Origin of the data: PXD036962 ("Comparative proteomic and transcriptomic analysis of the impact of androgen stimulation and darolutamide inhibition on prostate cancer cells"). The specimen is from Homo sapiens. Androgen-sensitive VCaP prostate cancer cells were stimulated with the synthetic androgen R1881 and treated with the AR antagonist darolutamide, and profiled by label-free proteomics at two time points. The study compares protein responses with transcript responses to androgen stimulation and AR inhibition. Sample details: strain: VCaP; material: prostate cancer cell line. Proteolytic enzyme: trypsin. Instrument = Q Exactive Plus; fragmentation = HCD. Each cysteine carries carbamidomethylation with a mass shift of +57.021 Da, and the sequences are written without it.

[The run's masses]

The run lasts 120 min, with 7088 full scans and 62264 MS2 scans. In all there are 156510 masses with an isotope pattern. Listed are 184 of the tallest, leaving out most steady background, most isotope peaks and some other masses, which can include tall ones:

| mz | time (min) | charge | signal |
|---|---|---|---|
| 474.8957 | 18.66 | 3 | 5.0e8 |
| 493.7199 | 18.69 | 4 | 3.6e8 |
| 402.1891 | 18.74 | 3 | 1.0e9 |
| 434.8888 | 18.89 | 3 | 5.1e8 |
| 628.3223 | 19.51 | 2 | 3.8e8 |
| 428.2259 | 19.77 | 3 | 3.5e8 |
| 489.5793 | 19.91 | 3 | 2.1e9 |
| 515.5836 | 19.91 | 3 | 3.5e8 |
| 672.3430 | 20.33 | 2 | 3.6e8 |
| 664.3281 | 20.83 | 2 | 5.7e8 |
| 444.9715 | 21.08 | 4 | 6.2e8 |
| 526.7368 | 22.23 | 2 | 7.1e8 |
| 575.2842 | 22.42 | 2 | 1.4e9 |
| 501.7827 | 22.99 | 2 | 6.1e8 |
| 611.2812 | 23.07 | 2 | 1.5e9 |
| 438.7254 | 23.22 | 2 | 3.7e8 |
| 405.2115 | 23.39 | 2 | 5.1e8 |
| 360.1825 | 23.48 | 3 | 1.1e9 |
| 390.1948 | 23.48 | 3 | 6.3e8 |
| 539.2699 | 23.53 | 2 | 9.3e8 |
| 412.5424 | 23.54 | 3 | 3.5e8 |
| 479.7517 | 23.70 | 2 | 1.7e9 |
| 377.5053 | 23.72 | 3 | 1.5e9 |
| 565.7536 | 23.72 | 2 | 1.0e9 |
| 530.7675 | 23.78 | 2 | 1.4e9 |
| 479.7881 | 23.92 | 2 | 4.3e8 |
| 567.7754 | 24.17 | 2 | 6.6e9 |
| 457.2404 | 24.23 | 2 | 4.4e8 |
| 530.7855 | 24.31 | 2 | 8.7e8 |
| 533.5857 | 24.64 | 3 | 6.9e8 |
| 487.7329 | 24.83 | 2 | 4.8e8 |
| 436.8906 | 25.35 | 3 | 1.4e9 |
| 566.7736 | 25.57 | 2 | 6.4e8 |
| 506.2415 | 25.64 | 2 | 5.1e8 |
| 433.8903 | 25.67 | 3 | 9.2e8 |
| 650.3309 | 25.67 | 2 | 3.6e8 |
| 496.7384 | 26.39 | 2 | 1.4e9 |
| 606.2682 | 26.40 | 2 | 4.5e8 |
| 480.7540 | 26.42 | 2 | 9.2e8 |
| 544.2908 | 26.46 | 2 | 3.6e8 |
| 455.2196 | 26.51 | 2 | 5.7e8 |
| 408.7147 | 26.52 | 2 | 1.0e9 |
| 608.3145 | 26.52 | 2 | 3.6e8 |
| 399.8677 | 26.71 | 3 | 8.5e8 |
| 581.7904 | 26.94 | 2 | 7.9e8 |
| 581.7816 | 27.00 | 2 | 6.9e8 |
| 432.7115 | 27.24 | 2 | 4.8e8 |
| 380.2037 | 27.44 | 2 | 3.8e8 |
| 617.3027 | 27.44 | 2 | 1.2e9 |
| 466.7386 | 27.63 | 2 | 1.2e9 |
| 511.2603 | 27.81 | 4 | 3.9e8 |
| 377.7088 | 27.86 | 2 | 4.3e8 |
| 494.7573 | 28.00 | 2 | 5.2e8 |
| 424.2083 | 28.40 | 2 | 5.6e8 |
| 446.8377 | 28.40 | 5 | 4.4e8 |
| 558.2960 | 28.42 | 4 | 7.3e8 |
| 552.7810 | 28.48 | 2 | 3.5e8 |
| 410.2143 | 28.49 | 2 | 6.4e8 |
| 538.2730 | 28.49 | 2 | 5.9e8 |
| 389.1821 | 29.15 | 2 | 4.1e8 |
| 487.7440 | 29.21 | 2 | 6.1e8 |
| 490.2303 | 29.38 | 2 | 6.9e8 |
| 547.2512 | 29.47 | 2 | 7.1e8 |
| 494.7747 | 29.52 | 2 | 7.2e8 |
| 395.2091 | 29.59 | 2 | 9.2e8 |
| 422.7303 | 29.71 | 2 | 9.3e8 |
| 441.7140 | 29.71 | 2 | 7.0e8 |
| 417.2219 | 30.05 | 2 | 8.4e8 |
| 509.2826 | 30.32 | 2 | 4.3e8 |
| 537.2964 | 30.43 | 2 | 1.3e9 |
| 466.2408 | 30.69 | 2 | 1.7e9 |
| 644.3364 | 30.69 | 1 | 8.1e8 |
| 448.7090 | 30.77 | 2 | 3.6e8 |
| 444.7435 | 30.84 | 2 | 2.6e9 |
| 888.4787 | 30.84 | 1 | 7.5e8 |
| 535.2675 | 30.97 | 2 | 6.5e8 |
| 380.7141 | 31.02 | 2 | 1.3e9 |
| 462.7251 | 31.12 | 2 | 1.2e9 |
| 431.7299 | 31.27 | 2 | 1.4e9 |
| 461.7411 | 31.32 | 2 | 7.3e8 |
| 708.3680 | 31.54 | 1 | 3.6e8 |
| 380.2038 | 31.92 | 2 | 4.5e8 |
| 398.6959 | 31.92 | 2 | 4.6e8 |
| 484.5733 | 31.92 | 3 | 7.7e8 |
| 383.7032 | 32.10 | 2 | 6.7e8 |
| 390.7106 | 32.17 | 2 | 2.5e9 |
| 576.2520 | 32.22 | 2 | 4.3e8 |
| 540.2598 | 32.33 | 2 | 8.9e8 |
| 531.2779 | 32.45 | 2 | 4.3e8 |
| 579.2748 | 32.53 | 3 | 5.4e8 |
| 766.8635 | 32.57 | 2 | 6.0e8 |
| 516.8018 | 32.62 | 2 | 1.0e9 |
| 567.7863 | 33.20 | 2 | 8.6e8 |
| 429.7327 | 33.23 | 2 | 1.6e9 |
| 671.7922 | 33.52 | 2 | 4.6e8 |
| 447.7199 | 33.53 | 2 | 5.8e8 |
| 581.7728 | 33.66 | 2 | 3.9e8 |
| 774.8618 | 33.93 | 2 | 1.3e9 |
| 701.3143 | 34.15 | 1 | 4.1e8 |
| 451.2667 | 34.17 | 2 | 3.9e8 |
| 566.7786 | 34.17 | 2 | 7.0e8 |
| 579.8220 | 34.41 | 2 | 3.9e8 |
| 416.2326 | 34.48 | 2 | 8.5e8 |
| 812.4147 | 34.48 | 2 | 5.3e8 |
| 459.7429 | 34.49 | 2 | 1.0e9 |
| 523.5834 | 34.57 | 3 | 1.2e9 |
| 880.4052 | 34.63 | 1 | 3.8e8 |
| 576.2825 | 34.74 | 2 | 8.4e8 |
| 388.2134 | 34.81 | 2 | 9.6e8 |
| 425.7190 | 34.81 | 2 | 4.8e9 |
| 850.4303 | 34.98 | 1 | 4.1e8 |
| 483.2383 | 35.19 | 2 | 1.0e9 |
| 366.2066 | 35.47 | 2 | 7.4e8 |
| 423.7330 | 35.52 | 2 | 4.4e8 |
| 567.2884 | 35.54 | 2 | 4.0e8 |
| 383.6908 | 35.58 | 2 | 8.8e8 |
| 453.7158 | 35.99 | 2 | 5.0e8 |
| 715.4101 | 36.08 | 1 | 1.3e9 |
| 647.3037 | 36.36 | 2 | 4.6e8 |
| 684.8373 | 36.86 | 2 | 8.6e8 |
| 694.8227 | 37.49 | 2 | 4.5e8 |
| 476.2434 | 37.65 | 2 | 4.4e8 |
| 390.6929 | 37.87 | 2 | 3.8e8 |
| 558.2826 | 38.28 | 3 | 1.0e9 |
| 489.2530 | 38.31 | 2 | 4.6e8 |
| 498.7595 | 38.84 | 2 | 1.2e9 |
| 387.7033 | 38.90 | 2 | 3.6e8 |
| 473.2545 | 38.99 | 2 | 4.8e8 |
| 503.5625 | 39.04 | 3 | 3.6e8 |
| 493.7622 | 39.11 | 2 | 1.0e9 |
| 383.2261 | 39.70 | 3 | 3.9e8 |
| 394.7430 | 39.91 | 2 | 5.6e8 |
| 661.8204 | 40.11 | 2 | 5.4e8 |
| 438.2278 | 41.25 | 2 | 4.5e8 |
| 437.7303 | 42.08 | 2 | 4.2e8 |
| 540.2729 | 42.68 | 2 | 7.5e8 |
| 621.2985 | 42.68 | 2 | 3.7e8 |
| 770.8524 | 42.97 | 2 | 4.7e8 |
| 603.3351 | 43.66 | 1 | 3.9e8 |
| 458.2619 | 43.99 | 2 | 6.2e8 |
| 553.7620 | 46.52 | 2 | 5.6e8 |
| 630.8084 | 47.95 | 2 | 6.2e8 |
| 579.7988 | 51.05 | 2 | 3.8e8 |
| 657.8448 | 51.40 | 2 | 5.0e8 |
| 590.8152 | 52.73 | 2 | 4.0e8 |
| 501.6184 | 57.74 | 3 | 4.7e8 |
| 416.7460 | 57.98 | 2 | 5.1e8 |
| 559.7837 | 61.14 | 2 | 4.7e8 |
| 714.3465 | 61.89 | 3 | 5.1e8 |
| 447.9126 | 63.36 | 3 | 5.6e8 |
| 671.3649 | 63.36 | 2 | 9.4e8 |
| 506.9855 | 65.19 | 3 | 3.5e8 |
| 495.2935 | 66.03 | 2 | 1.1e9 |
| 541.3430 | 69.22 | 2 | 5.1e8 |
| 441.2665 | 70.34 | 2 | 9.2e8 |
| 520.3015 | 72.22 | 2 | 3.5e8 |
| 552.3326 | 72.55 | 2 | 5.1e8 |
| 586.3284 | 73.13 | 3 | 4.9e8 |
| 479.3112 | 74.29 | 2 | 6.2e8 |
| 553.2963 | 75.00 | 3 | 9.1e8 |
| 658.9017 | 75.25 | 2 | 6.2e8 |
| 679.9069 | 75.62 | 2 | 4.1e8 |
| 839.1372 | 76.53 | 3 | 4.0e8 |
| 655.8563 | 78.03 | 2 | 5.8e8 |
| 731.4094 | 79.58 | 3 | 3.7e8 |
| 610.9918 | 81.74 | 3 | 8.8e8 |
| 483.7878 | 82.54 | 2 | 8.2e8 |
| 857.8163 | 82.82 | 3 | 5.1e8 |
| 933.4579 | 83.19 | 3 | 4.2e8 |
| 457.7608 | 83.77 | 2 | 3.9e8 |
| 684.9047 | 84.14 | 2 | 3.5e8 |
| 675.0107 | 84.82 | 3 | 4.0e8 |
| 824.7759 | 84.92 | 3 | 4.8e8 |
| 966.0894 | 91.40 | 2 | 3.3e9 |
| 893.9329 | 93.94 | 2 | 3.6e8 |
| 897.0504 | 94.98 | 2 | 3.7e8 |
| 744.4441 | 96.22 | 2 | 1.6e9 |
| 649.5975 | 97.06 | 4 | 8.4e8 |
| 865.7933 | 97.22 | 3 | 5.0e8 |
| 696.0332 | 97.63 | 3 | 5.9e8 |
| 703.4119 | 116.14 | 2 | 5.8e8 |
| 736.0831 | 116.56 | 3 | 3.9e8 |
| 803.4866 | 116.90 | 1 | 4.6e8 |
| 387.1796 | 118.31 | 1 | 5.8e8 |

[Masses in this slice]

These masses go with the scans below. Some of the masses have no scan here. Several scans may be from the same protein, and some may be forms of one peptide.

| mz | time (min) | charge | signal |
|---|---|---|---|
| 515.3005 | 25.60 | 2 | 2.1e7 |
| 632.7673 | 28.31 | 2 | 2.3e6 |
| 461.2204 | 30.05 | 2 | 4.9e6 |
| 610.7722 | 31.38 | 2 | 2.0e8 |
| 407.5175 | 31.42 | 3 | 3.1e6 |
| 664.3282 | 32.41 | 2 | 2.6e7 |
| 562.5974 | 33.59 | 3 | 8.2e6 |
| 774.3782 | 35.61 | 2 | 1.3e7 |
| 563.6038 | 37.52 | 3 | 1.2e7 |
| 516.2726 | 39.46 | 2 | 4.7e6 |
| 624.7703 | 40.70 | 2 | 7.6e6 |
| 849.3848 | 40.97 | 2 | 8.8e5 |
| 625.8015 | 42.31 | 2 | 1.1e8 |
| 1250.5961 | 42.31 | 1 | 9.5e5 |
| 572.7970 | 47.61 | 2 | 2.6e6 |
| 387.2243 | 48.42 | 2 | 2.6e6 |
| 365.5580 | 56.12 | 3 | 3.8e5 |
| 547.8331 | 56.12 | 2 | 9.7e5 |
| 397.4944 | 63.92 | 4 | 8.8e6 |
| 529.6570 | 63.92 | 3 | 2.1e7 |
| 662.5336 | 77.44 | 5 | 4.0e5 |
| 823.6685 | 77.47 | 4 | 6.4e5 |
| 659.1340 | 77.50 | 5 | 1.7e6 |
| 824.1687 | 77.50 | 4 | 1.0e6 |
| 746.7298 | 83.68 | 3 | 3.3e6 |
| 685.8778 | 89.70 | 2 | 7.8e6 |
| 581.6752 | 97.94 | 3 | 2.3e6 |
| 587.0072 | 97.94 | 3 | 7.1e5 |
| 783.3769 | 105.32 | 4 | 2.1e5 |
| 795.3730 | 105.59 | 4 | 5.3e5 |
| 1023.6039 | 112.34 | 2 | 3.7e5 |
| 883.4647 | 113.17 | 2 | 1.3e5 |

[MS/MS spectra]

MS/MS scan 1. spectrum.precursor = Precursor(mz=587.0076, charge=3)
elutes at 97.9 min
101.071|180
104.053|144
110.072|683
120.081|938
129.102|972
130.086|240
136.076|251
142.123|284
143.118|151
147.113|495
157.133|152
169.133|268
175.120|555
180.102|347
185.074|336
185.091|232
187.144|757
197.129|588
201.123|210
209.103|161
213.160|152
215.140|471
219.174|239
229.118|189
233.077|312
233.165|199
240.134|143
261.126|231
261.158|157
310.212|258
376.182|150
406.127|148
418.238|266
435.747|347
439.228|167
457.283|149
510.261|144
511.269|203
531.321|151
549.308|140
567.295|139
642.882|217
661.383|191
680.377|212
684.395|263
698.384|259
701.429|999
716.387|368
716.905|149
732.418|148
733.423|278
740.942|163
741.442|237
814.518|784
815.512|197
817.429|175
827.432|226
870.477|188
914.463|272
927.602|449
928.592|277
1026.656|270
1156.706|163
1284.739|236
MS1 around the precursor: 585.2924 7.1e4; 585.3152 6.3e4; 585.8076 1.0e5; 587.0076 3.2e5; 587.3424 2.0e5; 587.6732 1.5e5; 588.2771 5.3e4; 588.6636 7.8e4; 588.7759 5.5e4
Call: LTLM[+15.9949]EEVLLLGLKDR
Posterior probability: 99%
Ion assignments: immonium M = 104.05; y1 = 175.12; a2 = 187.14; b2-H2O = 197.13; b2 = 215.14; b3-H2O = 310.21; int(M[+15.9949]EE) = 406.13; y3 = 418.24; y4 = 531.32; y14+++ = 549.31; y11++ = 642.88; y6-NH3 = 684.40; y6 = 701.43; y12++ = 716.39; y7 = 814.52; y8 = 927.60; y9 = 1026.66; y11 = 1284.74

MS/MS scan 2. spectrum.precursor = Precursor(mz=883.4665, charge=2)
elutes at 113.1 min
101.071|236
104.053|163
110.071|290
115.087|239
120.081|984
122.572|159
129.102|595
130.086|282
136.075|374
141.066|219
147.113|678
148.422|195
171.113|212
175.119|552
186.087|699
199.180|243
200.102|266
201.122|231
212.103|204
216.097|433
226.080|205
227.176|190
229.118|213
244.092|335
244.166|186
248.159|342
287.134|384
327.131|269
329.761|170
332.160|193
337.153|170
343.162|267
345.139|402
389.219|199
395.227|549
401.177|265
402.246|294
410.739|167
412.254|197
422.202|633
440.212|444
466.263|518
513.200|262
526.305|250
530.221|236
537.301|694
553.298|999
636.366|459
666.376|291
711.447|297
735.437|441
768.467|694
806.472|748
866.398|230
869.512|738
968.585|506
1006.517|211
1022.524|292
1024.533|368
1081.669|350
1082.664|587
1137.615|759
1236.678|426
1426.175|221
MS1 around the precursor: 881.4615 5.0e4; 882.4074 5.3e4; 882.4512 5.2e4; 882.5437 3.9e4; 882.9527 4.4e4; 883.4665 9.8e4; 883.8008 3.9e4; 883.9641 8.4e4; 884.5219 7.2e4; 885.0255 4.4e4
Call: ANTNEVLW[+31.9898]AVVAAFTK
Posterior probability: 90%
Ion assignments: immonium F = 120.08; y1-H2O = 129.10; y1-NH3 = 130.09; y1 = 147.11; b2 = 186.09; y2 = 248.16; b3 = 287.13; int(TNE-H2O) = 327.13; int(NEV) = 343.16; int(TNE) = 345.14; int(VAAF) = 389.22; y3 = 395.23; b4 = 401.18; y4 = 466.26; b5-NH3 = 513.20; b5 = 530.22; y5 = 537.30; y6 = 636.37; y7 = 735.44; y8 = 806.47; y9-H2O = 1006.52; y9 = 1024.53; y10 = 1137.62; y11 = 1236.68

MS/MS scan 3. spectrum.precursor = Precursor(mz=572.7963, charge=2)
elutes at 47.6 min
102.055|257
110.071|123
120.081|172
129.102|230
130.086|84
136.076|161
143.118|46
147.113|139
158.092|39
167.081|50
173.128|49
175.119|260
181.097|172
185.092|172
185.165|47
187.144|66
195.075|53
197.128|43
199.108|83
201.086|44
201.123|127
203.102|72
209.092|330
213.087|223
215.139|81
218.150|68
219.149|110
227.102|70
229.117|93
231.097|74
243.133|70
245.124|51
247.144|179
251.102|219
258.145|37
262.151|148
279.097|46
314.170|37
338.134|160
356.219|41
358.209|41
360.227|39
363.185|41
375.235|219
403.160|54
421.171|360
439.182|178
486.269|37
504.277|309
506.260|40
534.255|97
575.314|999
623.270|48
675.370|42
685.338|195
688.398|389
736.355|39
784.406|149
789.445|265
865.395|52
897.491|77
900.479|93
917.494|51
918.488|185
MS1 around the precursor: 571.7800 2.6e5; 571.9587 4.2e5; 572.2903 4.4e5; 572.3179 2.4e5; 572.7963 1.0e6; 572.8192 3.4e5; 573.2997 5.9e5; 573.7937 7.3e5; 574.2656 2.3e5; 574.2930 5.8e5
Call: EPETLAEISR
Posterior probability: 99%
Ion assignments: a1 = 102.06; y1-NH3 = 158.09; int(IS-CO) = 173.13; y1 = 175.12; int(TL-CO) = 187.14; int(TL-H2O) = 197.13; a2 = 199.11; int(AE) = 201.09; int(IS) = 201.12; int(ET-CO) = 203.10; b2-H2O = 209.09; int(ET-H2O) = 213.09; int(TL) = 215.14; b2 = 227.10; int(ET) = 231.10; int(EI) = 243.13; y2-NH3 = 245.12; y2 = 262.15; int(LAE) = 314.17; b3-H2O = 338.13; y3-NH3 = 358.21; y3 = 375.24; b4-H2O = 439.18; y4-H2O = 486.27; y4 = 504.28; y5 = 575.31; y6 = 688.40; y7 = 789.45; y8-H2O = 900.48; y8 = 918.49

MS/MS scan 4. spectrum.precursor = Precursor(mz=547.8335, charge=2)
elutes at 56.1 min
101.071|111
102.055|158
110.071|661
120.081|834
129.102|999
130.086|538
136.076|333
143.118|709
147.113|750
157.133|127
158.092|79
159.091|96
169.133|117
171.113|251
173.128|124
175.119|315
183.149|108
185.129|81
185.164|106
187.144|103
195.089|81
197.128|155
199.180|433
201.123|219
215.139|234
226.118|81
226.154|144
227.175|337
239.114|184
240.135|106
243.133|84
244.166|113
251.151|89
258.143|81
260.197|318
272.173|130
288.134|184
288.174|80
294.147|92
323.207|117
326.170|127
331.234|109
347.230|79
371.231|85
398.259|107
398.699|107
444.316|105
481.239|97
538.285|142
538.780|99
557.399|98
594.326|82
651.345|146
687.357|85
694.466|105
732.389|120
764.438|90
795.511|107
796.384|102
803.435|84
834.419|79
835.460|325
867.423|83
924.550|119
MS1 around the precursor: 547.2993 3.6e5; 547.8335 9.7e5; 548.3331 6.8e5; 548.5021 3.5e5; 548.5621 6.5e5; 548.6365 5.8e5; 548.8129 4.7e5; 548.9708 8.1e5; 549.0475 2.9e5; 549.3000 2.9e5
Call: GLETHLIALK
Posterior probability: 99%
Ion assignments: immonium E = 102.06; immonium H = 110.07; y1-H2O = 129.10; y1-NH3 = 130.09; a2 = 143.12; y1 = 147.11; b2 = 171.11; y2 = 260.20; b6++ = 326.17; y3 = 331.23; y7++ = 398.26; y4 = 444.32; int(LETH) = 481.24; y5 = 557.40; b6 = 651.35; y6 = 694.47; b7 = 764.44; y7 = 795.51; b8 = 835.46; y8 = 924.55

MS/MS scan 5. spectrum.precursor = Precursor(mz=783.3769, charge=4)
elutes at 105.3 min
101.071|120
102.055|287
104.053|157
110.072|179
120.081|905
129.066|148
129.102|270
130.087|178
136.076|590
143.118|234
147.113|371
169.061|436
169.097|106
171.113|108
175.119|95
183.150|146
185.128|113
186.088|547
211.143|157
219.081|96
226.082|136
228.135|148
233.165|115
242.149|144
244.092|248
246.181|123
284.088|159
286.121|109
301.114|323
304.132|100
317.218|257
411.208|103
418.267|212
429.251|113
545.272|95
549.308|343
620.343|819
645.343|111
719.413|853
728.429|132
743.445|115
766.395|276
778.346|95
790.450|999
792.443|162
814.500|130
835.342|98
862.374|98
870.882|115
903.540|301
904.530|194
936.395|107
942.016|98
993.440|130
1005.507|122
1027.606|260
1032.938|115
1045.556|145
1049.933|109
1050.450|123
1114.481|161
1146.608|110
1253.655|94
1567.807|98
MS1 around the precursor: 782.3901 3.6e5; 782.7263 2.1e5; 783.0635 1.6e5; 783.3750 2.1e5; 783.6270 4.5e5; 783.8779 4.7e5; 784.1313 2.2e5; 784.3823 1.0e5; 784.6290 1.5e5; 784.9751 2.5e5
Call: GQDMETEAHQNKLEEMINELAVAMTAVK
Posterior probability: 99%
Ion assignments: immonium Q = 101.07; immonium E = 102.06; immonium M = 104.05; immonium H = 110.07; y1-H2O = 129.10; y1-NH3 = 130.09; int(AV-CO) = 143.12; y1 = 147.11; b2-NH3 = 169.06; int(AV) = 171.11; int(LA) = 185.13; b2 = 186.09; int(IN) = 228.14; int(AVA) = 242.15; int(QD) = 244.09; y2 = 246.18; b3-NH3 = 284.09; int(AMT-H2O) = 286.12; b3 = 301.11; int(AMT) = 304.13; y3 = 317.22; y4 = 418.27; y5 = 549.31; y6 = 620.34; y7 = 719.41; y8 = 790.45; b15-NH3++ = 862.37; b15++ = 870.88; y9 = 903.54; b16++ = 936.40; b19++ = 1114.48; y11 = 1146.61

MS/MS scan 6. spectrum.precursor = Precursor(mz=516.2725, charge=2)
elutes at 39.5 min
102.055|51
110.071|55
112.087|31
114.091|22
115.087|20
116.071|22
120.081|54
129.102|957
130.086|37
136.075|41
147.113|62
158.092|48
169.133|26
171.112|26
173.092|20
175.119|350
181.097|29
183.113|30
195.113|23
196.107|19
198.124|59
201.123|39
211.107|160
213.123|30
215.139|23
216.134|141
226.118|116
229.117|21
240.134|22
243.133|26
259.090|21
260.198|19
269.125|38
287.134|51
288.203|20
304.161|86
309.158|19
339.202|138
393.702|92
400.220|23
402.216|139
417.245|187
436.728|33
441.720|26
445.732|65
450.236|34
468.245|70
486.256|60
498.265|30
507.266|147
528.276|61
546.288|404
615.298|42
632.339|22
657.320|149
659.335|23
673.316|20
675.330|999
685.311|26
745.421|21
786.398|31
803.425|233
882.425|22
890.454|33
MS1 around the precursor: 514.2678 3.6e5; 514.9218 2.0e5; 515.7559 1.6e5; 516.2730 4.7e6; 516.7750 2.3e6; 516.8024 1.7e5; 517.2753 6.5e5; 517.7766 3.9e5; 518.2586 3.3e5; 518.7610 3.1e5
Call: [+27.9949]-LSKEEIER
Posterior probability: 90%
Ion assignments: immonium E = 102.06; immonium R-NH3 = 112.09; a1 = 114.09; y1-NH3 = 158.09; y1 = 175.12; int(SK-H2O) = 198.12; a2 = 201.12; b2-H2O = 211.11; int(EI-CO) = 215.14; int(SK) = 216.13; b2 = 229.12; int(EI) = 243.13; int(EE) = 259.09; y2-NH3 = 287.13; y2 = 304.16; b3-H2O = 339.20; y6-NH3++ = 393.70; y3-NH3 = 400.22; y6++ = 402.22; y3 = 417.25; y7-H2O++ = 436.73; y7++ = 445.73; b4-H2O = 468.25; b4 = 486.26; parent-H2O++ = 507.27; y4-H2O = 528.28; y4 = 546.29; b5 = 615.30; y5-H2O = 657.32; y5 = 675.33; y6-NH3 = 786.40; y6 = 803.43; y7 = 890.45

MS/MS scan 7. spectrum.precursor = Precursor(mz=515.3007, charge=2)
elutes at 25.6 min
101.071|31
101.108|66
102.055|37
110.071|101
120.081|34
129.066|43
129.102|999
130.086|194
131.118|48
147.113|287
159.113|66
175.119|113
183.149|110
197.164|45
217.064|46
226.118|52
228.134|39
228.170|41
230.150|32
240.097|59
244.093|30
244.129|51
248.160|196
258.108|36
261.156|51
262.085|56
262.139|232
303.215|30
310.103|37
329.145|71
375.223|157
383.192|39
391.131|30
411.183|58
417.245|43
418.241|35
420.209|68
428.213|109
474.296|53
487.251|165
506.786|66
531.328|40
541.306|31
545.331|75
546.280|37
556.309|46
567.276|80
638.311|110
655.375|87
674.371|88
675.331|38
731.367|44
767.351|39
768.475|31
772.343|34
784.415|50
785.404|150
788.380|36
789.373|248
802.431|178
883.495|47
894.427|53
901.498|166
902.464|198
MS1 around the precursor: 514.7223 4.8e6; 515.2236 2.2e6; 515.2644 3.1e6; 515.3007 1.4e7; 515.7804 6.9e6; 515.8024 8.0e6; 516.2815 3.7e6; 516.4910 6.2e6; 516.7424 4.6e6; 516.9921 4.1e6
Call: KVQEAVLDK
Posterior probability: 99%
Ion assignments: immonium Q = 101.07; a1 = 101.11; immonium E = 102.06; y1-H2O = 129.10; y1-NH3 = 130.09; y1 = 147.11; b2 = 228.17; y2-H2O = 244.13; y2 = 262.14; int(QEA) = 329.15; y3 = 375.22; int(VQEA) = 428.21; y4 = 474.30; parent-NH3++ = 506.79; y5 = 545.33; b5 = 556.31; b6 = 655.38; y6 = 674.37; y7-H2O = 784.42; y7-NH3 = 785.40; y7 = 802.43; b8 = 883.50; y8 = 901.50

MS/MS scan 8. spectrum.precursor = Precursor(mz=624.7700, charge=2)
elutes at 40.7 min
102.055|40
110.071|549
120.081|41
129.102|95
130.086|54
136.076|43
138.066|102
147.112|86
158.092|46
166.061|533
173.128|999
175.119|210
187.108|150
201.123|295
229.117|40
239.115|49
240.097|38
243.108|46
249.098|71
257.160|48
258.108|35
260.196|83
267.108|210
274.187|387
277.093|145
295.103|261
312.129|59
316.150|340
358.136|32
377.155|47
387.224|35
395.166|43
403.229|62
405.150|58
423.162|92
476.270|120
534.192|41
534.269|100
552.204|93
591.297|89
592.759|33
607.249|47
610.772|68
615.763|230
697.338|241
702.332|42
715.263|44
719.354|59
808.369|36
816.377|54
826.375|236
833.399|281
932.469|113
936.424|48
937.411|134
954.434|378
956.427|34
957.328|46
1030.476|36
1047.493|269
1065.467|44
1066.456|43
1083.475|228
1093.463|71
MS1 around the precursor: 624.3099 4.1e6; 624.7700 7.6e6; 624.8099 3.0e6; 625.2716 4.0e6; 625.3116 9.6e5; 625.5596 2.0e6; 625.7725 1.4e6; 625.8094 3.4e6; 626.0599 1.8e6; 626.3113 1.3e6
Call: [+27.9949]-HEQEYMEVR
Posterior probability: 90%
Ion assignments: immonium E = 102.06; immonium H = 110.07; immonium Y = 136.08; a1 = 138.07; y1-NH3 = 158.09; b1 = 166.06; y1 = 175.12; int(EV-CO) = 201.12; int(EV) = 229.12; int(EQ-H2O) = 240.10; y2-NH3 = 257.16; int(EQ) = 258.11; a2 = 267.11; y2 = 274.19; b2-H2O = 277.09; b2 = 295.10; b5++ = 358.14; a3 = 395.17; y3 = 403.23; b3-H2O = 405.15; b3 = 423.16; b4-H2O = 534.19; y4 = 534.27; b4 = 552.20; parent-H2O++ = 615.76; y5 = 697.34; b5 = 715.26; y6-H2O = 808.37; y6 = 826.38; y7-H2O = 936.42; y7-NH3 = 937.41; y7 = 954.43; y8-H2O = 1065.47; y8-NH3 = 1066.46; y8 = 1083.48

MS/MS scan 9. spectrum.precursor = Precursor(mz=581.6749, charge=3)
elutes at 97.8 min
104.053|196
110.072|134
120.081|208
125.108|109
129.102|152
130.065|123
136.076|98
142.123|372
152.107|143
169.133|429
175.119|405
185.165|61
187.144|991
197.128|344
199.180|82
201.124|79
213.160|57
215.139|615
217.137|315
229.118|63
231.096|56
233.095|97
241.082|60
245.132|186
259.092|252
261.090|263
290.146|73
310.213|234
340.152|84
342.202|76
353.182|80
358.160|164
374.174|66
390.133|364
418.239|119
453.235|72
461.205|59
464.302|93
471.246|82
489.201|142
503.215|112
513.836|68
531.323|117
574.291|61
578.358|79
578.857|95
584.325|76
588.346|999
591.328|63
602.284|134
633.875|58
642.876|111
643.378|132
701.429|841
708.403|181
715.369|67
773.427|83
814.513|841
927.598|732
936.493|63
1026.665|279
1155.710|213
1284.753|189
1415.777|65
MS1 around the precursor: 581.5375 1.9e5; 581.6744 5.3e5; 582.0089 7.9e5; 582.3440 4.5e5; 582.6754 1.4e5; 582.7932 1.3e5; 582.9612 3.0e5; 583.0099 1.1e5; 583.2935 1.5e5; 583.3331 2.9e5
Relative to scan 1, this peptide measures about 16.00 Da lighter. Shared peaks include scan 1's y3, y4, y6, y7, y8, y9, y11 and y11++. Shifted by that mass, divided by the ion's charge: scan 1's y12++ to 708.40.
Call: LTLMEEVLLLGLKDR
Posterior probability: 99%
Ion assignments: immonium M = 104.05; y1 = 175.12; int(VL-CO) = 185.17; a2 = 187.14; b2-H2O = 197.13; int(EV-CO) = 201.12; int(VL) = 213.16; b2 = 215.14; int(LM-CO) = 217.14; int(EV) = 229.12; int(EE-CO) = 231.10; int(ME-CO) = 233.10; int(EE-H2O) = 241.08; int(LM) = 245.13; int(EE) = 259.09; int(ME) = 261.09; y2 = 290.15; b3-H2O = 310.21; int(EEV-H2O) = 340.15; int(EVL) = 342.20; int(EEV) = 358.16; int(LME) = 374.17; int(MEE) = 390.13; y3 = 418.24; y8++ = 464.30; int(EEVL) = 471.25; int(MEEV) = 489.20; int(LMEE) = 503.22; y9++ = 513.84; y4 = 531.32; y10++ = 578.36; y10++ isotope = 578.86; y5 = 588.35; y11-H2O++ = 633.88; y11++ = 642.88; y11++ isotope = 643.38; y6 = 701.43; y12++ = 708.40; y7 = 814.51; y8 = 927.60; y9 = 1026.67; y10 = 1155.71; y11 = 1284.75; y12 = 1415.78

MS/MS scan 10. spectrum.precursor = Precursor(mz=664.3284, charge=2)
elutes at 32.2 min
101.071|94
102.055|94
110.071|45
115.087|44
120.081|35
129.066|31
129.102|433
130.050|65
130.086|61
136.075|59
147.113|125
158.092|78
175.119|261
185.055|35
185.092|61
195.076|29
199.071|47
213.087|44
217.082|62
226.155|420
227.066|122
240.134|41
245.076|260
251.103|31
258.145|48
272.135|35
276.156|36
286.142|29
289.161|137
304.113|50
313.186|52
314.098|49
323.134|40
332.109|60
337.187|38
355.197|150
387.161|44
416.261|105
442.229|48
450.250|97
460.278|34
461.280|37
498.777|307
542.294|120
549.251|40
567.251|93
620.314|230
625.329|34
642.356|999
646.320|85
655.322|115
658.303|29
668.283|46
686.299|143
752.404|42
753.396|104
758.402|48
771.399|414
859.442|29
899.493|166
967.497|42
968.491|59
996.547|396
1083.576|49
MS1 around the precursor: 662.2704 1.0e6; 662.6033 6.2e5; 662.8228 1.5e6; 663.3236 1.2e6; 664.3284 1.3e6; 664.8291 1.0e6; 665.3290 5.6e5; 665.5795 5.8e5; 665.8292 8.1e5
Call: [+27.9949]-SESPKEPEQLR
Posterior probability: 85%
Ion assignments: immonium Q = 101.07; immonium E = 102.06; y1-NH3 = 158.09; y1 = 175.12; int(SP) = 185.09; a2 = 217.08; int(PK) = 226.16; b2-H2O = 227.07; int(KE-H2O) = 240.13; b2 = 245.08; int(KE) = 258.15; a3 = 304.11; int(SPK) = 313.19; b3-H2O = 314.10; b3 = 332.11; int(PKE-H2O) = 337.19; int(PKE) = 355.20; y3 = 416.26; int(ESPK) = 442.23; y7++ = 450.25; y8++ = 498.78; y9++ = 542.29; y5-NH3 = 625.33; y5 = 642.36; parent-H2O++ = 655.32; a6 = 658.30; b6-H2O = 668.28; b6 = 686.30; y6-H2O = 753.40; y6 = 771.40; y7 = 899.49; y8 = 996.55; y9 = 1083.58

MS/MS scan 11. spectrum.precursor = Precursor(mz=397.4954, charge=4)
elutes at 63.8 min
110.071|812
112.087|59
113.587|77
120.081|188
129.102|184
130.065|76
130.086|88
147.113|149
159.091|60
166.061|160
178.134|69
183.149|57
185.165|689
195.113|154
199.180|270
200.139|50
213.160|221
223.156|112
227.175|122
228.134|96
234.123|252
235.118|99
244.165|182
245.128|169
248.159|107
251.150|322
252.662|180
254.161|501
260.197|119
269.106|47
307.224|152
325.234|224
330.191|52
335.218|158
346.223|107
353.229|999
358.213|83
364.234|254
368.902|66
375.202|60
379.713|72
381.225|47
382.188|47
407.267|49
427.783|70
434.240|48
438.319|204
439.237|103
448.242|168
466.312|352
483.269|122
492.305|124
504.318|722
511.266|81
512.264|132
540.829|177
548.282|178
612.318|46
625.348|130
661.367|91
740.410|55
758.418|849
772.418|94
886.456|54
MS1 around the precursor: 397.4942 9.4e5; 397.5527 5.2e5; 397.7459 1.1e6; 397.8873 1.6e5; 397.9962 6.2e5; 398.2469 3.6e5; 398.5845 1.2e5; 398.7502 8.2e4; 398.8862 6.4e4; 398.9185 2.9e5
Call: RPVLLLHPLGGWTK
Posterior probability: 99%
Ion assignments: immonium H = 110.07; immonium R-NH3 = 112.09; y1-H2O = 129.10; y1-NH3 = 130.09; y1 = 147.11; immonium W = 159.09; int(VL-CO) = 185.17; int(LL-CO) = 199.18; int(VL) = 213.16; int(LH-CO) = 223.16; int(LL) = 227.18; int(LGG) = 228.13; int(HP) = 235.12; y2 = 248.16; int(LH) = 251.15; b2 = 254.16; a3 = 325.23; b3-H2O = 335.22; b3 = 353.23; int(LLH) = 364.23; y7++ = 379.71; y3 = 434.24; a4 = 438.32; y8-H2O++ = 439.24; y8++ = 448.24; b4 = 466.31; int(PLGGW) = 511.27; y5 = 548.28; y6 = 661.37; y7-H2O = 740.41; y7 = 758.42

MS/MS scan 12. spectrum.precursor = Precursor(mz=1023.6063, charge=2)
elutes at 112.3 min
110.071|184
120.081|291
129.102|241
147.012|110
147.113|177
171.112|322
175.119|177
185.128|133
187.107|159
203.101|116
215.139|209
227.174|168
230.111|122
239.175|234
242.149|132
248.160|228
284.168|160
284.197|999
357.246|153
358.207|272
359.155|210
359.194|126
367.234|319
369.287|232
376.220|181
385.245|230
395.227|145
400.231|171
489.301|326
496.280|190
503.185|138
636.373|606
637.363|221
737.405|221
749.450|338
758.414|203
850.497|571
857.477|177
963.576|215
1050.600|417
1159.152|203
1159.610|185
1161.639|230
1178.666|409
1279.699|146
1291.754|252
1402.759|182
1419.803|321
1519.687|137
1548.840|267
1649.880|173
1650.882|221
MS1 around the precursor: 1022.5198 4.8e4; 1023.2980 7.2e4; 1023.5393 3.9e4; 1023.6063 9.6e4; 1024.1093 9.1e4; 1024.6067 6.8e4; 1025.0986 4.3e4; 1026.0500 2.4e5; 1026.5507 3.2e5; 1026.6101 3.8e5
Call: LGLLTEQLQSLTLFLQTK
Posterior probability: 90%
Ion assignments: immonium F = 120.08; y1-H2O = 129.10; y1 = 147.11; b2 = 171.11; int(LT) = 215.14; int(LL) = 227.17; int(QT) = 230.11; int(QL) = 242.15; y2 = 248.16; b3 = 284.20; y3-H2O = 358.21; int(TEQ) = 359.16; y3-NH3 = 359.19; y3 = 376.22; int(GLLT) = 385.25; y4 = 489.30; y5 = 636.37; y11-H2O++ = 637.36; b7-H2O = 737.41; y6 = 749.45; y7 = 850.50; y8 = 963.58; y9 = 1050.60; y10-NH3 = 1161.64; y10 = 1178.67; b12-H2O = 1279.70; y11 = 1291.75; y12-NH3 = 1402.76; y12 = 1419.80; y13 = 1548.84; y14 = 1649.88; y14 isotope = 1650.88

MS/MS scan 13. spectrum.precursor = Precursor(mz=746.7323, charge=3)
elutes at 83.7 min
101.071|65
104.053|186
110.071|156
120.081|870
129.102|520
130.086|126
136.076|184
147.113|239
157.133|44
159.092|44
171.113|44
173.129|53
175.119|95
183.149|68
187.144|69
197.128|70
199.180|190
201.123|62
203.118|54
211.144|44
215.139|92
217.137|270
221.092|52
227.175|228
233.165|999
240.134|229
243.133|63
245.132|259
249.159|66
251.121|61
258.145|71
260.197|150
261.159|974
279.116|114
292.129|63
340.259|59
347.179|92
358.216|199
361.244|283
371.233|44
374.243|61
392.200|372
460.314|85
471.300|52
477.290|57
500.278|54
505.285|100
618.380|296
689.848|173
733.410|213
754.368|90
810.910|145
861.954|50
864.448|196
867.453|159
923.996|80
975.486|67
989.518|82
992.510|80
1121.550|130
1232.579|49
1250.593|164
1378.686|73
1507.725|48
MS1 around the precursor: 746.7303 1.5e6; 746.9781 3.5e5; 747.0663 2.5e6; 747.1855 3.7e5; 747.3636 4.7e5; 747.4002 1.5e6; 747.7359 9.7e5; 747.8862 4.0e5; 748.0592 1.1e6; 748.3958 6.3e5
Call: LFMLLLEKEEQMDGTVTLK
Posterior probability: 99%
Ion assignments: immonium Q = 101.07; immonium M = 104.05; immonium F = 120.08; y1-H2O = 129.10; y1-NH3 = 130.09; y1 = 147.11; int(TV-CO) = 173.13; int(TL-CO) = 187.14; int(TL-H2O) = 197.13; int(LL-CO) = 199.18; int(TV) = 201.12; int(TL) = 215.14; int(ML-CO) = 217.14; int(LL) = 227.18; a2 = 233.17; int(EK-H2O) = 240.13; int(LE) = 243.13; int(ML) = 245.13; int(FM-CO) = 251.12; int(EK) = 258.15; y2 = 260.20; b2 = 261.16; int(FM) = 279.12; int(LLL) = 340.26; int(MLL) = 358.22; y3 = 361.24; b3 = 392.20; y4 = 460.31; int(MLLL) = 471.30; a4 = 477.29; b4 = 505.29; y12++ = 689.85; y7 = 733.41; y13++ = 754.37; b13++ = 810.91; y8 = 864.45; y15++ = 867.45; y16++ = 924.00; y9-NH3 = 975.49; y17++ = 989.52; y9 = 992.51; y10 = 1121.55; y11-H2O = 1232.58; y11 = 1250.59; y12 = 1378.69; y13 = 1507.73

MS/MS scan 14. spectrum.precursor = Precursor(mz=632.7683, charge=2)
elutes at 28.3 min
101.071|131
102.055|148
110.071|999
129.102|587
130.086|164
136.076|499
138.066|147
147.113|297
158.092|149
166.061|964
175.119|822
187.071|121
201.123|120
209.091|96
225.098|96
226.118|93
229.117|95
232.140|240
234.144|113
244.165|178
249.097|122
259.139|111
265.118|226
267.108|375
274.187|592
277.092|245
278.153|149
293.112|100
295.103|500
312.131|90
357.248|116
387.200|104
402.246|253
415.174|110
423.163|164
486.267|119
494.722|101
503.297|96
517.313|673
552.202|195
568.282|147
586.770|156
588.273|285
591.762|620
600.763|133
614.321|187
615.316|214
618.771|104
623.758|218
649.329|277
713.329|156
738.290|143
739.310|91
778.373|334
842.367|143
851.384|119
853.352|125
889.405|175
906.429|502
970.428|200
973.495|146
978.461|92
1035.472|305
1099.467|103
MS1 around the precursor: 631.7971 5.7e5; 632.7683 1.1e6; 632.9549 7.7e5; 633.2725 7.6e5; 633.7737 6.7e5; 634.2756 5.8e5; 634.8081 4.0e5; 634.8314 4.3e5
Compared with scan 8, the neutral mass is about 16.00 Da heavier. The peaks in common include that scan's b1, b2, b3, b4, y1 and y2. Shifted by that mass: that scan's y5 to 713.33, y6 to 842.37, y7 to 970.43, y8 to 1099.47.
Call: [+27.9949]-HEQEYM[+15.9949]EVR
Posterior probability: 90%
Ion assignments: immonium Q = 101.07; immonium E = 102.06; immonium H = 110.07; immonium Y = 136.08; a1 = 138.07; y1-NH3 = 158.09; b1 = 166.06; y1 = 175.12; int(EV-CO) = 201.12; int(EV) = 229.12; int(EY-CO) = 265.12; a2 = 267.11; y2 = 274.19; b2-H2O = 277.09; int(EY) = 293.11; b2 = 295.10; b3 = 423.16; y4-CH4SO = 486.27; b4 = 552.20; parent-CH4SO++ = 600.76; parent-H2O++ = 623.76; y5-CH4SO = 649.33; y5 = 713.33; y6-CH4SO = 778.37; y6 = 842.37; y7-CH4SO = 906.43; y7 = 970.43; y8-CH4SO = 1035.47; y8 = 1099.47

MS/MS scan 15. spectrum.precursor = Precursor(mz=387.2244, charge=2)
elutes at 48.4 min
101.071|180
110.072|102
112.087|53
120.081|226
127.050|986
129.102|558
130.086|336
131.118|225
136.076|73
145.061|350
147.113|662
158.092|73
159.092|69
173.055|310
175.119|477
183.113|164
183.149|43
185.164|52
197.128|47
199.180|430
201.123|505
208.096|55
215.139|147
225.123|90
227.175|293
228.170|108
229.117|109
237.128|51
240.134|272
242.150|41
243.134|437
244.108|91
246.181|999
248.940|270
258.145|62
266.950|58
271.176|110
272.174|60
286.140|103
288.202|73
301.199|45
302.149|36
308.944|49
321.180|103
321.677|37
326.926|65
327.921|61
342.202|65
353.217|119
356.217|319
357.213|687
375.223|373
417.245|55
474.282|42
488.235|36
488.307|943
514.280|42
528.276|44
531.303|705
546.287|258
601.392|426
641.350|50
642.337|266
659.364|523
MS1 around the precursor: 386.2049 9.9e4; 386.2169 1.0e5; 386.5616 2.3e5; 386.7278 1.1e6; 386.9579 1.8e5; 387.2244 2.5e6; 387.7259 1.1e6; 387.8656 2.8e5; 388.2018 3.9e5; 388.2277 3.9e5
Call: GDLLEVK
Posterior probability: 99%
Ion assignments: y1-H2O = 129.10; y1-NH3 = 130.09; a2 = 145.06; y1 = 147.11; b2 = 173.06; y2-H2O = 228.17; y2 = 246.18; a3 = 258.15; b3 = 286.14; y5++ = 301.20; int(DLL) = 342.20; int(LLE) = 356.22; y3-H2O = 357.21; y3 = 375.22; y4 = 488.31; y5 = 601.39

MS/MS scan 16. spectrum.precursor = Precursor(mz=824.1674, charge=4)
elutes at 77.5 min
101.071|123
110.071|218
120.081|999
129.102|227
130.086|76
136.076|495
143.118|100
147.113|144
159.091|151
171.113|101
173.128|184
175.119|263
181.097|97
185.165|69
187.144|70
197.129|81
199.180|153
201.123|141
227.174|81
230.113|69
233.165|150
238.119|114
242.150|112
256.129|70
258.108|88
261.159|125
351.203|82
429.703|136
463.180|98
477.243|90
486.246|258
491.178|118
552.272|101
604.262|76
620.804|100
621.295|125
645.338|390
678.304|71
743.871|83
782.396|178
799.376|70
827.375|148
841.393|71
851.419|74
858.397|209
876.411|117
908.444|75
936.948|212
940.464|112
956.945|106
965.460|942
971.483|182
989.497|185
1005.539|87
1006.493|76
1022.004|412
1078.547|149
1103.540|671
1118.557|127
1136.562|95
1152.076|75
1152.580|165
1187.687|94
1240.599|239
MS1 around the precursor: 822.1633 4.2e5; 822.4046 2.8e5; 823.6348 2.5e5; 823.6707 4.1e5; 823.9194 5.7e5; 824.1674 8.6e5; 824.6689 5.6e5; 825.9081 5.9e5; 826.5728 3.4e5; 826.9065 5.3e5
Call: QESYLGPTLFLLGGNSQFVHPSHHPEIMR selected as M+2
Posterior probability: 99%
Ion assignments: a1 = 101.07; immonium H = 110.07; immonium F = 120.08; immonium Y = 136.08; int(LG-CO) = 143.12; int(LG) = 171.11; y1 = 175.12; int(LL-CO) = 199.18; int(LL) = 227.17; a2 = 230.11; int(LF-CO) = 233.17; int(GPT-H2O) = 238.12; int(GPT) = 256.13; b2 = 258.11; int(LF) = 261.16; int(HPEI) = 477.24; b4-NH3 = 491.18; y9++ = 552.27; b5-NH3 = 604.26; y10++ = 620.80; y5 = 645.34; b6 = 678.30; y12++ = 743.87; y6 = 782.40; y14++ = 851.42; b8-H2O = 858.40; b8 = 876.41; y15++ = 908.44; y16++ = 936.95; y17-NH3++ = 956.95; y17++ = 965.46; b9-H2O = 971.48; b9 = 989.50; y8 = 1006.49; y18++ = 1022.00; y19++ = 1078.55; y9 = 1103.54; b10-H2O = 1118.56; b10 = 1136.56; y20++ = 1152.08; y20++ isotope = 1152.58; y10 = 1240.60

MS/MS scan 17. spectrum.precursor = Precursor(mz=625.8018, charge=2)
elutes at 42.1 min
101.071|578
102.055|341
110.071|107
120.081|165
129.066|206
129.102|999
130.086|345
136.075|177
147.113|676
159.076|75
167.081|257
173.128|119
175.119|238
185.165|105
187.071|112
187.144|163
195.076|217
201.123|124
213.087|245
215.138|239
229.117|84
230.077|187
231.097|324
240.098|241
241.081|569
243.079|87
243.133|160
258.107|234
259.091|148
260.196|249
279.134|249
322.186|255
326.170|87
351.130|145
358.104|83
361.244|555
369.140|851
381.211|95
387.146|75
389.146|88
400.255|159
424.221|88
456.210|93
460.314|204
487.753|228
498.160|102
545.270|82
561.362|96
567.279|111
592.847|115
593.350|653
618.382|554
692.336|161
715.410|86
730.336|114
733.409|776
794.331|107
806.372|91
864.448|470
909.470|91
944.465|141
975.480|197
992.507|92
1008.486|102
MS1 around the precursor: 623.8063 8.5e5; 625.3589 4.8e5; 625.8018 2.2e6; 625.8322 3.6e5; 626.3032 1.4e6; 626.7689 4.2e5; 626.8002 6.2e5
Against scan 13, the neutral mass is about 987.59 Da lighter. The peaks in common include that scan's y1, y2, y3, y4, y7, y8 and y9.
Call: EEQMDGTVTLK
Posterior probability: 99%
Ion assignments: immonium Q = 101.07; a1 = 102.06; y1-H2O = 129.10; y1-NH3 = 130.09; y1 = 147.11; int(GT) = 159.08; int(TV-CO) = 173.13; int(TL-CO) = 187.14; int(TV) = 201.12; int(TL) = 215.14; a2 = 231.10; int(EQ-H2O) = 240.10; b2-H2O = 241.08; int(EQ) = 258.11; b2 = 259.09; y2 = 260.20; y3 = 361.24; b3-H2O = 369.14; b3 = 387.15; int(EQM) = 389.15; y4 = 460.31; y9-H2O++ = 487.75; y5 = 561.36; y6 = 618.38; y7 = 733.41; y8 = 864.45; y9-NH3 = 975.48; y9 = 992.51

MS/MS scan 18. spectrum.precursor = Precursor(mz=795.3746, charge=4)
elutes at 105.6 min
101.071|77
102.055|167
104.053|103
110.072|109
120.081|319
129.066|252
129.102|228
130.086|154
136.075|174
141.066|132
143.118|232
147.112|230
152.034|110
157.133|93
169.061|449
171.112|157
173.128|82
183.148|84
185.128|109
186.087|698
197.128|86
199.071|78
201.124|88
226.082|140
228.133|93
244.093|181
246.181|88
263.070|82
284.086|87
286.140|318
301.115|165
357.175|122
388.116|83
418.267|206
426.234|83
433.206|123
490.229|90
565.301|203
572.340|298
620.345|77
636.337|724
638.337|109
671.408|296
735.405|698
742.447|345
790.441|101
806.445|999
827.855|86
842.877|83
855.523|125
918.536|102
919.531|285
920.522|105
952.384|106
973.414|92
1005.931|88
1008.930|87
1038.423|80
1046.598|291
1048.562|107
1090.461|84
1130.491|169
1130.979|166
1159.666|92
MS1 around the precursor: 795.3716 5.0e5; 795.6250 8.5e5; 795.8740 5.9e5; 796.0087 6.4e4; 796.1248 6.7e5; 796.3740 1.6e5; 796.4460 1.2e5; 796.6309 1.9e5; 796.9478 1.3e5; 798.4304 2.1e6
Call: GQDMETEAHQNKLEEM[+31.9898]INELAVAM[+15.9949]TAVK
Posterior probability: 25%
Other possibilities: GQDM[+31.9898]ETEAHQNKLEEMINELAVAM[+15.9949]TAVK (10%)
Ion assignments, taking the likeliest candidate: immonium Q = 101.07; immonium E = 102.06; immonium M = 104.05; immonium H = 110.07; y1-H2O = 129.10; y1-NH3 = 130.09; int(AV-CO) = 143.12; y1 = 147.11; int(LA-CO) = 157.13; b2-NH3 = 169.06; int(AV) = 171.11; int(LA) = 185.13; b2 = 186.09; y4-NH3++ = 201.12; int(IN) = 228.13; int(QD) = 244.09; y2 = 246.18; b3-NH3 = 284.09; b3 = 301.12; int(INE) = 357.18; y4 = 418.27; y5 = 565.30; y6-CH4SO = 572.34; y6 = 636.34; y7-CH4SO = 671.41; y7 = 735.41; y8-CH4SO = 742.45; y8 = 806.45; y9-CH4SO = 855.52; y9 = 919.53; b16++ = 952.38; b17++ = 1008.93; y10 = 1048.56; b19++ = 1130.49

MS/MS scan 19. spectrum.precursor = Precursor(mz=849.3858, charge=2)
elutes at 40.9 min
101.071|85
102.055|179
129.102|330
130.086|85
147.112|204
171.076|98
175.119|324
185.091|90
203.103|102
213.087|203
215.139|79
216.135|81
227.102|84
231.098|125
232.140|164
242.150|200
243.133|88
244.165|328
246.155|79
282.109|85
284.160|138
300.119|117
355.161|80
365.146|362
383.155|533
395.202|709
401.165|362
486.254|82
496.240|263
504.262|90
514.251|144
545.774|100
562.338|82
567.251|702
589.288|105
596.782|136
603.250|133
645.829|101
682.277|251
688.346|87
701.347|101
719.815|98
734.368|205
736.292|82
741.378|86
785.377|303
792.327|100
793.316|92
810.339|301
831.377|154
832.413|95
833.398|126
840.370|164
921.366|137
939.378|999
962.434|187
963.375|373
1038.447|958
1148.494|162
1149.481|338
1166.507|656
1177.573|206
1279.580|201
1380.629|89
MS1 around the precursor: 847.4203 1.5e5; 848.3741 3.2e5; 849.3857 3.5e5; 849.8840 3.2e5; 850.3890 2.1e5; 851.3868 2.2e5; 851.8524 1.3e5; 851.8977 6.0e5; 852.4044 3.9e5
Call: ETSTLQVEQN[+0.9840]GDYGR
Posterior probability: 99%
Ion assignments: immonium Q = 101.07; a1 = 102.06; y1 = 175.12; a2 = 203.10; b2-H2O = 213.09; int(TL) = 215.14; b2 = 231.10; y2 = 232.14; int(LQ) = 242.15; b3-H2O = 300.12; y3 = 395.20; b4-H2O = 401.17; b5-H2O = 514.25; y5 = 567.25; y6 = 682.28; b7-H2O = 741.38; y7-H2O = 792.33; y7-NH3 = 793.32; y7 = 810.34; parent-H2O++ = 840.37; y8-H2O = 921.37; y8 = 939.38; y9 = 1038.45; y10-H2O = 1148.49; y10-NH3 = 1149.48; y10 = 1166.51; y11 = 1279.58; y12 = 1380.63

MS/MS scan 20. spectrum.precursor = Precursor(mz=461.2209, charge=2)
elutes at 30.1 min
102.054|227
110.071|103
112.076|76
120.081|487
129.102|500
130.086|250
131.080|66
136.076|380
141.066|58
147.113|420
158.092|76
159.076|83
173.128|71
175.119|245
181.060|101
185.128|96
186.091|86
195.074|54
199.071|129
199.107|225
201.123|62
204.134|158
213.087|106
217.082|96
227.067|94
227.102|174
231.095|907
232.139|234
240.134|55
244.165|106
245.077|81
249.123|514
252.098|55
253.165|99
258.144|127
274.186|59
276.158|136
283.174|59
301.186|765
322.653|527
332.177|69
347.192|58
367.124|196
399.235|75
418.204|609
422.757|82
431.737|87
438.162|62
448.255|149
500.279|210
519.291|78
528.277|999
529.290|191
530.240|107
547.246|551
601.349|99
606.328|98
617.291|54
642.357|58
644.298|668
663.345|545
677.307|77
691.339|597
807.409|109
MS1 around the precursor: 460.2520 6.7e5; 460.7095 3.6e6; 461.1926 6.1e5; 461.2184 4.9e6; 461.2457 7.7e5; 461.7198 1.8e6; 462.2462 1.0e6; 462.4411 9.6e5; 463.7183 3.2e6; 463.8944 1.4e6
Call: EDASAFPGK
Posterior probability: 99%
Ion assignments: a1 = 102.05; immonium F = 120.08; y1-H2O = 129.10; y1-NH3 = 130.09; y1 = 147.11; y2 = 204.13; a2 = 217.08; b2-H2O = 227.07; b2 = 245.08; y3-H2O = 283.17; y3 = 301.19; y4 = 448.26; y5 = 519.29; y6 = 606.33

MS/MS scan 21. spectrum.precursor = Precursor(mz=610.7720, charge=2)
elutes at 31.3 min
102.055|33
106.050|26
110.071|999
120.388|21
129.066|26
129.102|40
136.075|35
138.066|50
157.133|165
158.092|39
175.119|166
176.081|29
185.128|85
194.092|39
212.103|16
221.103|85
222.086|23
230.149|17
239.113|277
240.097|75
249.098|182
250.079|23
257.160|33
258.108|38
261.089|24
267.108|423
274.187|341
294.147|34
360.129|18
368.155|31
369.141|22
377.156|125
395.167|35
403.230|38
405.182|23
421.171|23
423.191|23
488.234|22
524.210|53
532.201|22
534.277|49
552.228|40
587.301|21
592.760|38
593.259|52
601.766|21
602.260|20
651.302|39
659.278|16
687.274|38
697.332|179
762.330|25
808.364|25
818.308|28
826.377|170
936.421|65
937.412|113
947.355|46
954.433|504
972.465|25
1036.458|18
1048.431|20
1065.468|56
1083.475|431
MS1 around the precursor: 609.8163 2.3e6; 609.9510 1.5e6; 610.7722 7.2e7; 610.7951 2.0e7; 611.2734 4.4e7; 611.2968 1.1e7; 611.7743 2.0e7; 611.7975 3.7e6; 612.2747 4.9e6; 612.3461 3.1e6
Against scan 8, the neutral mass is about 28.00 Da lighter. Shared peaks include scan 8's y1, y2, y3, y5, y6, y7 and y8. Moved by the same mass: that scan's b2 to 267.11, b3 to 395.17, b4 to 524.21, b5 to 687.27.
Call: HEQEYMEVR
Posterior probability: 99%
Ion assignments: immonium E = 102.06; immonium H = 110.07; immonium Y = 136.08; y1-NH3 = 158.09; y1 = 175.12; a2 = 239.11; int(EQ-H2O) = 240.10; b2-H2O = 249.10; y2-NH3 = 257.16; int(EQ) = 258.11; int(ME) = 261.09; b2 = 267.11; y2 = 274.19; b3-H2O = 377.16; b3 = 395.17; y3 = 403.23; y6-NH3++ = 405.18; int(QEY) = 421.17; b4 = 524.21; parent-H2O++ = 601.77; parent-NH3++ = 602.26; a5 = 659.28; b5 = 687.27; y5 = 697.33; y6-H2O = 808.36; b6 = 818.31; y6 = 826.38; y7-H2O = 936.42; y7-NH3 = 937.41; b7 = 947.36; y7 = 954.43; y8-H2O = 1065.47; y8 = 1083.48

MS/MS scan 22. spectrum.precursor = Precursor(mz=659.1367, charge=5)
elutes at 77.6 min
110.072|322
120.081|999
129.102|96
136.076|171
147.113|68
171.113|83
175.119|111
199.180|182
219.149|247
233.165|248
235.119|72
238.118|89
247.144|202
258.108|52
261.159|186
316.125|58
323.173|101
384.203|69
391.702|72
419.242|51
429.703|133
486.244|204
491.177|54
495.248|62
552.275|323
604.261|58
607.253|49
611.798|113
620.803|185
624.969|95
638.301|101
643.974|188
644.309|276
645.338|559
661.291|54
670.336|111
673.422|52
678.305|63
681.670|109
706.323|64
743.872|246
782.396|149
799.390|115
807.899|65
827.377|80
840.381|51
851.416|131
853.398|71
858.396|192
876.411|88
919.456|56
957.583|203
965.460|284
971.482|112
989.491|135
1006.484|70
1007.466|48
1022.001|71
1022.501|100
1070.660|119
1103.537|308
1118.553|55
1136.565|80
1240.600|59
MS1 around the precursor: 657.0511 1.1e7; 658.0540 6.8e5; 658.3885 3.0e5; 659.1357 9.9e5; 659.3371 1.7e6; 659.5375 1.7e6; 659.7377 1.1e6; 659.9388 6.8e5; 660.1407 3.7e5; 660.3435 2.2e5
Call: QESYLGPTLFLLGGNSQFVHPSHHPEIMR
Posterior probability: 99%
Ion assignments: immonium H = 110.07; immonium F = 120.08; immonium Y = 136.08; int(LG) = 171.11; y1 = 175.12; int(FV-CO) = 219.15; int(LF-CO) = 233.17; int(HP) = 235.12; int(FV) = 247.14; b2 = 258.11; int(LF) = 261.16; int(GGNS) = 316.13; y5++ = 323.17; int(FVH) = 384.20; y6++ = 391.70; y3 = 419.24; b4-NH3 = 491.18; y9++ = 552.28; b5-NH3 = 604.26; y10-H2O++ = 611.80; y10++ = 620.80; y16+++ = 624.97; y17+++ = 643.97; y17+++ isotope = 644.31; y5 = 645.34; y11++ = 670.34; b6 = 678.31; y18+++ = 681.67; y12++ = 743.87; y6 = 782.40; y13-NH3++ = 799.39; y13++ = 807.90; y14++ = 851.42; b8-H2O = 858.40; b8 = 876.41; y7 = 919.46; y17++ = 965.46; b9-H2O = 971.48; b9 = 989.49; y8 = 1006.48; y18++ = 1022.00; y18++ isotope = 1022.50; y9 = 1103.54; b10-H2O = 1118.55; b10 = 1136.57; y10 = 1240.60

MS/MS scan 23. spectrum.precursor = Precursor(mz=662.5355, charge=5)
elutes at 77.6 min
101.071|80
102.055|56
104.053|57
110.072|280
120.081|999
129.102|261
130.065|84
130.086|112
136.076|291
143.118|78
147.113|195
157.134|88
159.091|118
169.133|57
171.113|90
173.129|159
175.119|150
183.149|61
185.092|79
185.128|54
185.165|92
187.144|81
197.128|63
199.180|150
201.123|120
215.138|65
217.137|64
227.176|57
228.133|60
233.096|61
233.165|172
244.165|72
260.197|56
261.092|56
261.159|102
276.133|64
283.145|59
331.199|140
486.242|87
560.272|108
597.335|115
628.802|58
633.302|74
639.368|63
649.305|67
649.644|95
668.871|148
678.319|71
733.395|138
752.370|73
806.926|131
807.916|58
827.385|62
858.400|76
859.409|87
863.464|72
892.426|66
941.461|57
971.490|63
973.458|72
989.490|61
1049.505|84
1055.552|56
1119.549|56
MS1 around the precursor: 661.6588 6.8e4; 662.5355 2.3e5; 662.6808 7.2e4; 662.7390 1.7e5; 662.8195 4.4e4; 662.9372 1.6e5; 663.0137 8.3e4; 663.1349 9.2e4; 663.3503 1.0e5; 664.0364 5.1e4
Call: QESYLGPTLFLLGGNSQFVHPSHHPEIM[+15.9949]R selected as M+1
Posterior probability: 75%
Ion assignments: a1 = 101.07; immonium E = 102.06; immonium M = 104.05; immonium H = 110.07; immonium F = 120.08; immonium Y = 136.08; y1 = 175.12; int(LGG) = 228.13; y9++ = 560.27; y5-CH4SO = 597.34; y10++ = 628.80; y17+++ = 649.31; y17+++ isotope = 649.64; b6 = 678.32; b8-H2O = 858.40; y14++ = 859.41; y17-CH4SO++ = 941.46; b9-H2O = 971.49; y17++ = 973.46; b9 = 989.49; y9 = 1119.55

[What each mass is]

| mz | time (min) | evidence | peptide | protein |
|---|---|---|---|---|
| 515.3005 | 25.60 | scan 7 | KVQEAVLDK | GOLPH3 |
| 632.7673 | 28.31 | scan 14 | [+27.9949]-HEQEYM[+15.9949]EVR | TMED2 |
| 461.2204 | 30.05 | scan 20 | EDASAFPGK | FHIP2A |
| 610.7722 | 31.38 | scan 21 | HEQEYMEVR | TMED2 |
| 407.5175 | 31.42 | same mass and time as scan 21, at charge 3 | HEQEYMEVR | TMED2 |
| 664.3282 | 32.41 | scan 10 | [+27.9949]-SESPKEPEQLR | HNRNPA1 (or a close relative) |
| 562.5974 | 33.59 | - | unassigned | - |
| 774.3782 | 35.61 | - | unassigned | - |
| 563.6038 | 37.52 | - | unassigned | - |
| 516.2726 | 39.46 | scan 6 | [+27.9949]-LSKEEIER | HSPA1A (or a close relative) |
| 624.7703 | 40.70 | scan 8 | [+27.9949]-HEQEYMEVR | TMED2 |
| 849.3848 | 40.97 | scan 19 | ETSTLQVEQN[+0.9840]GDYGR | LARP4 |
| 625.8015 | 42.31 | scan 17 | EEQMDGTVTLK | DDB1 |
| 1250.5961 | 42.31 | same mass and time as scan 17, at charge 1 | EEQMDGTVTLK | DDB1 |
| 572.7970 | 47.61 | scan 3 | EPETLAEISR | FHIP2A |
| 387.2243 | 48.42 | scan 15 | GDLLEVK | NAA25 |
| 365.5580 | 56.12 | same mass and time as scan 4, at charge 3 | GLETHLIALK | NAA25 |
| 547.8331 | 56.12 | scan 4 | GLETHLIALK | NAA25 |
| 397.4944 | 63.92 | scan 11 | RPVLLLHPLGGWTK | PAPSS1 |
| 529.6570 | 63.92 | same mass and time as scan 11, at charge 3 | RPVLLLHPLGGWTK | PAPSS1 |
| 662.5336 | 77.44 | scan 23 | QESYLGPTLFLLGGNSQFVHPSHHPEIM[+15.9949]R selected as M+1 (uncertain) | ABHD11, if the peptide is right |
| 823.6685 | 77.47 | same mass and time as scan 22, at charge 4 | QESYLGPTLFLLGGNSQFVHPSHHPEIMR | ABHD11 |
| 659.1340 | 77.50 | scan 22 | QESYLGPTLFLLGGNSQFVHPSHHPEIMR | ABHD11 |
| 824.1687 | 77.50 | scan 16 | QESYLGPTLFLLGGNSQFVHPSHHPEIMR selected as M+2 | ABHD11 |
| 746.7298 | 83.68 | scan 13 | LFMLLLEKEEQMDGTVTLK | DDB1 |
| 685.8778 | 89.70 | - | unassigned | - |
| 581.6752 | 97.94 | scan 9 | LTLMEEVLLLGLKDR | GOLPH3 |
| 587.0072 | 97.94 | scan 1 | LTLM[+15.9949]EEVLLLGLKDR | GOLPH3 |
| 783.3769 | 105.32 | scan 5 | GQDMETEAHQNKLEEMINELAVAMTAVK | TMED2 |
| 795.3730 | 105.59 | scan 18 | GQDMETEAHQNKLEEM[+31.9898]INELAVAM[+15.9949]TAVK (only a guess) | TMED2, if the peptide is right |
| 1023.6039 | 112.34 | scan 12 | LGLLTEQLQSLTLFLQTK | SPAG5 |
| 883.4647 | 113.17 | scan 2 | ANTNEVLW[+31.9898]AVVAAFTK | GOLPH3 |

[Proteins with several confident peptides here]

- Scans 1, 2, 7 and 9: 3 peptides of Golgi phosphoprotein 3 (GOLPH3, Q9H4A6). These scans cover residues 60-74, 216-224 and 283-298 of its 298 residues.
- Scans 3 and 20: 2 peptides of FHF complex subunit HOOK interacting protein 2A (FHIP2A, Q5W0V3). These scans cover residues 346-354 and 440-449 of its 765 residues.
- Scans 4 and 15: 2 peptides of N-alpha-acetyltransferase 25, NatB auxiliary subunit (NAA25, Q14CX7). These scans cover residues 821-827 and 910-919 of its 972 residues.
- Scans 5, 8, 14 and 21: 2 peptides of Transmembrane emp24 domain-containing protein 2 (TMED2, Q15363). These scans cover residues 118-154 of its 201 residues. Scan 18 may belong here too.
- Scans 13 and 17: 2 peptides of DNA damage-binding protein 1 (DDB1, Q16531). These scans cover residues 280-298 of its 1140 residues.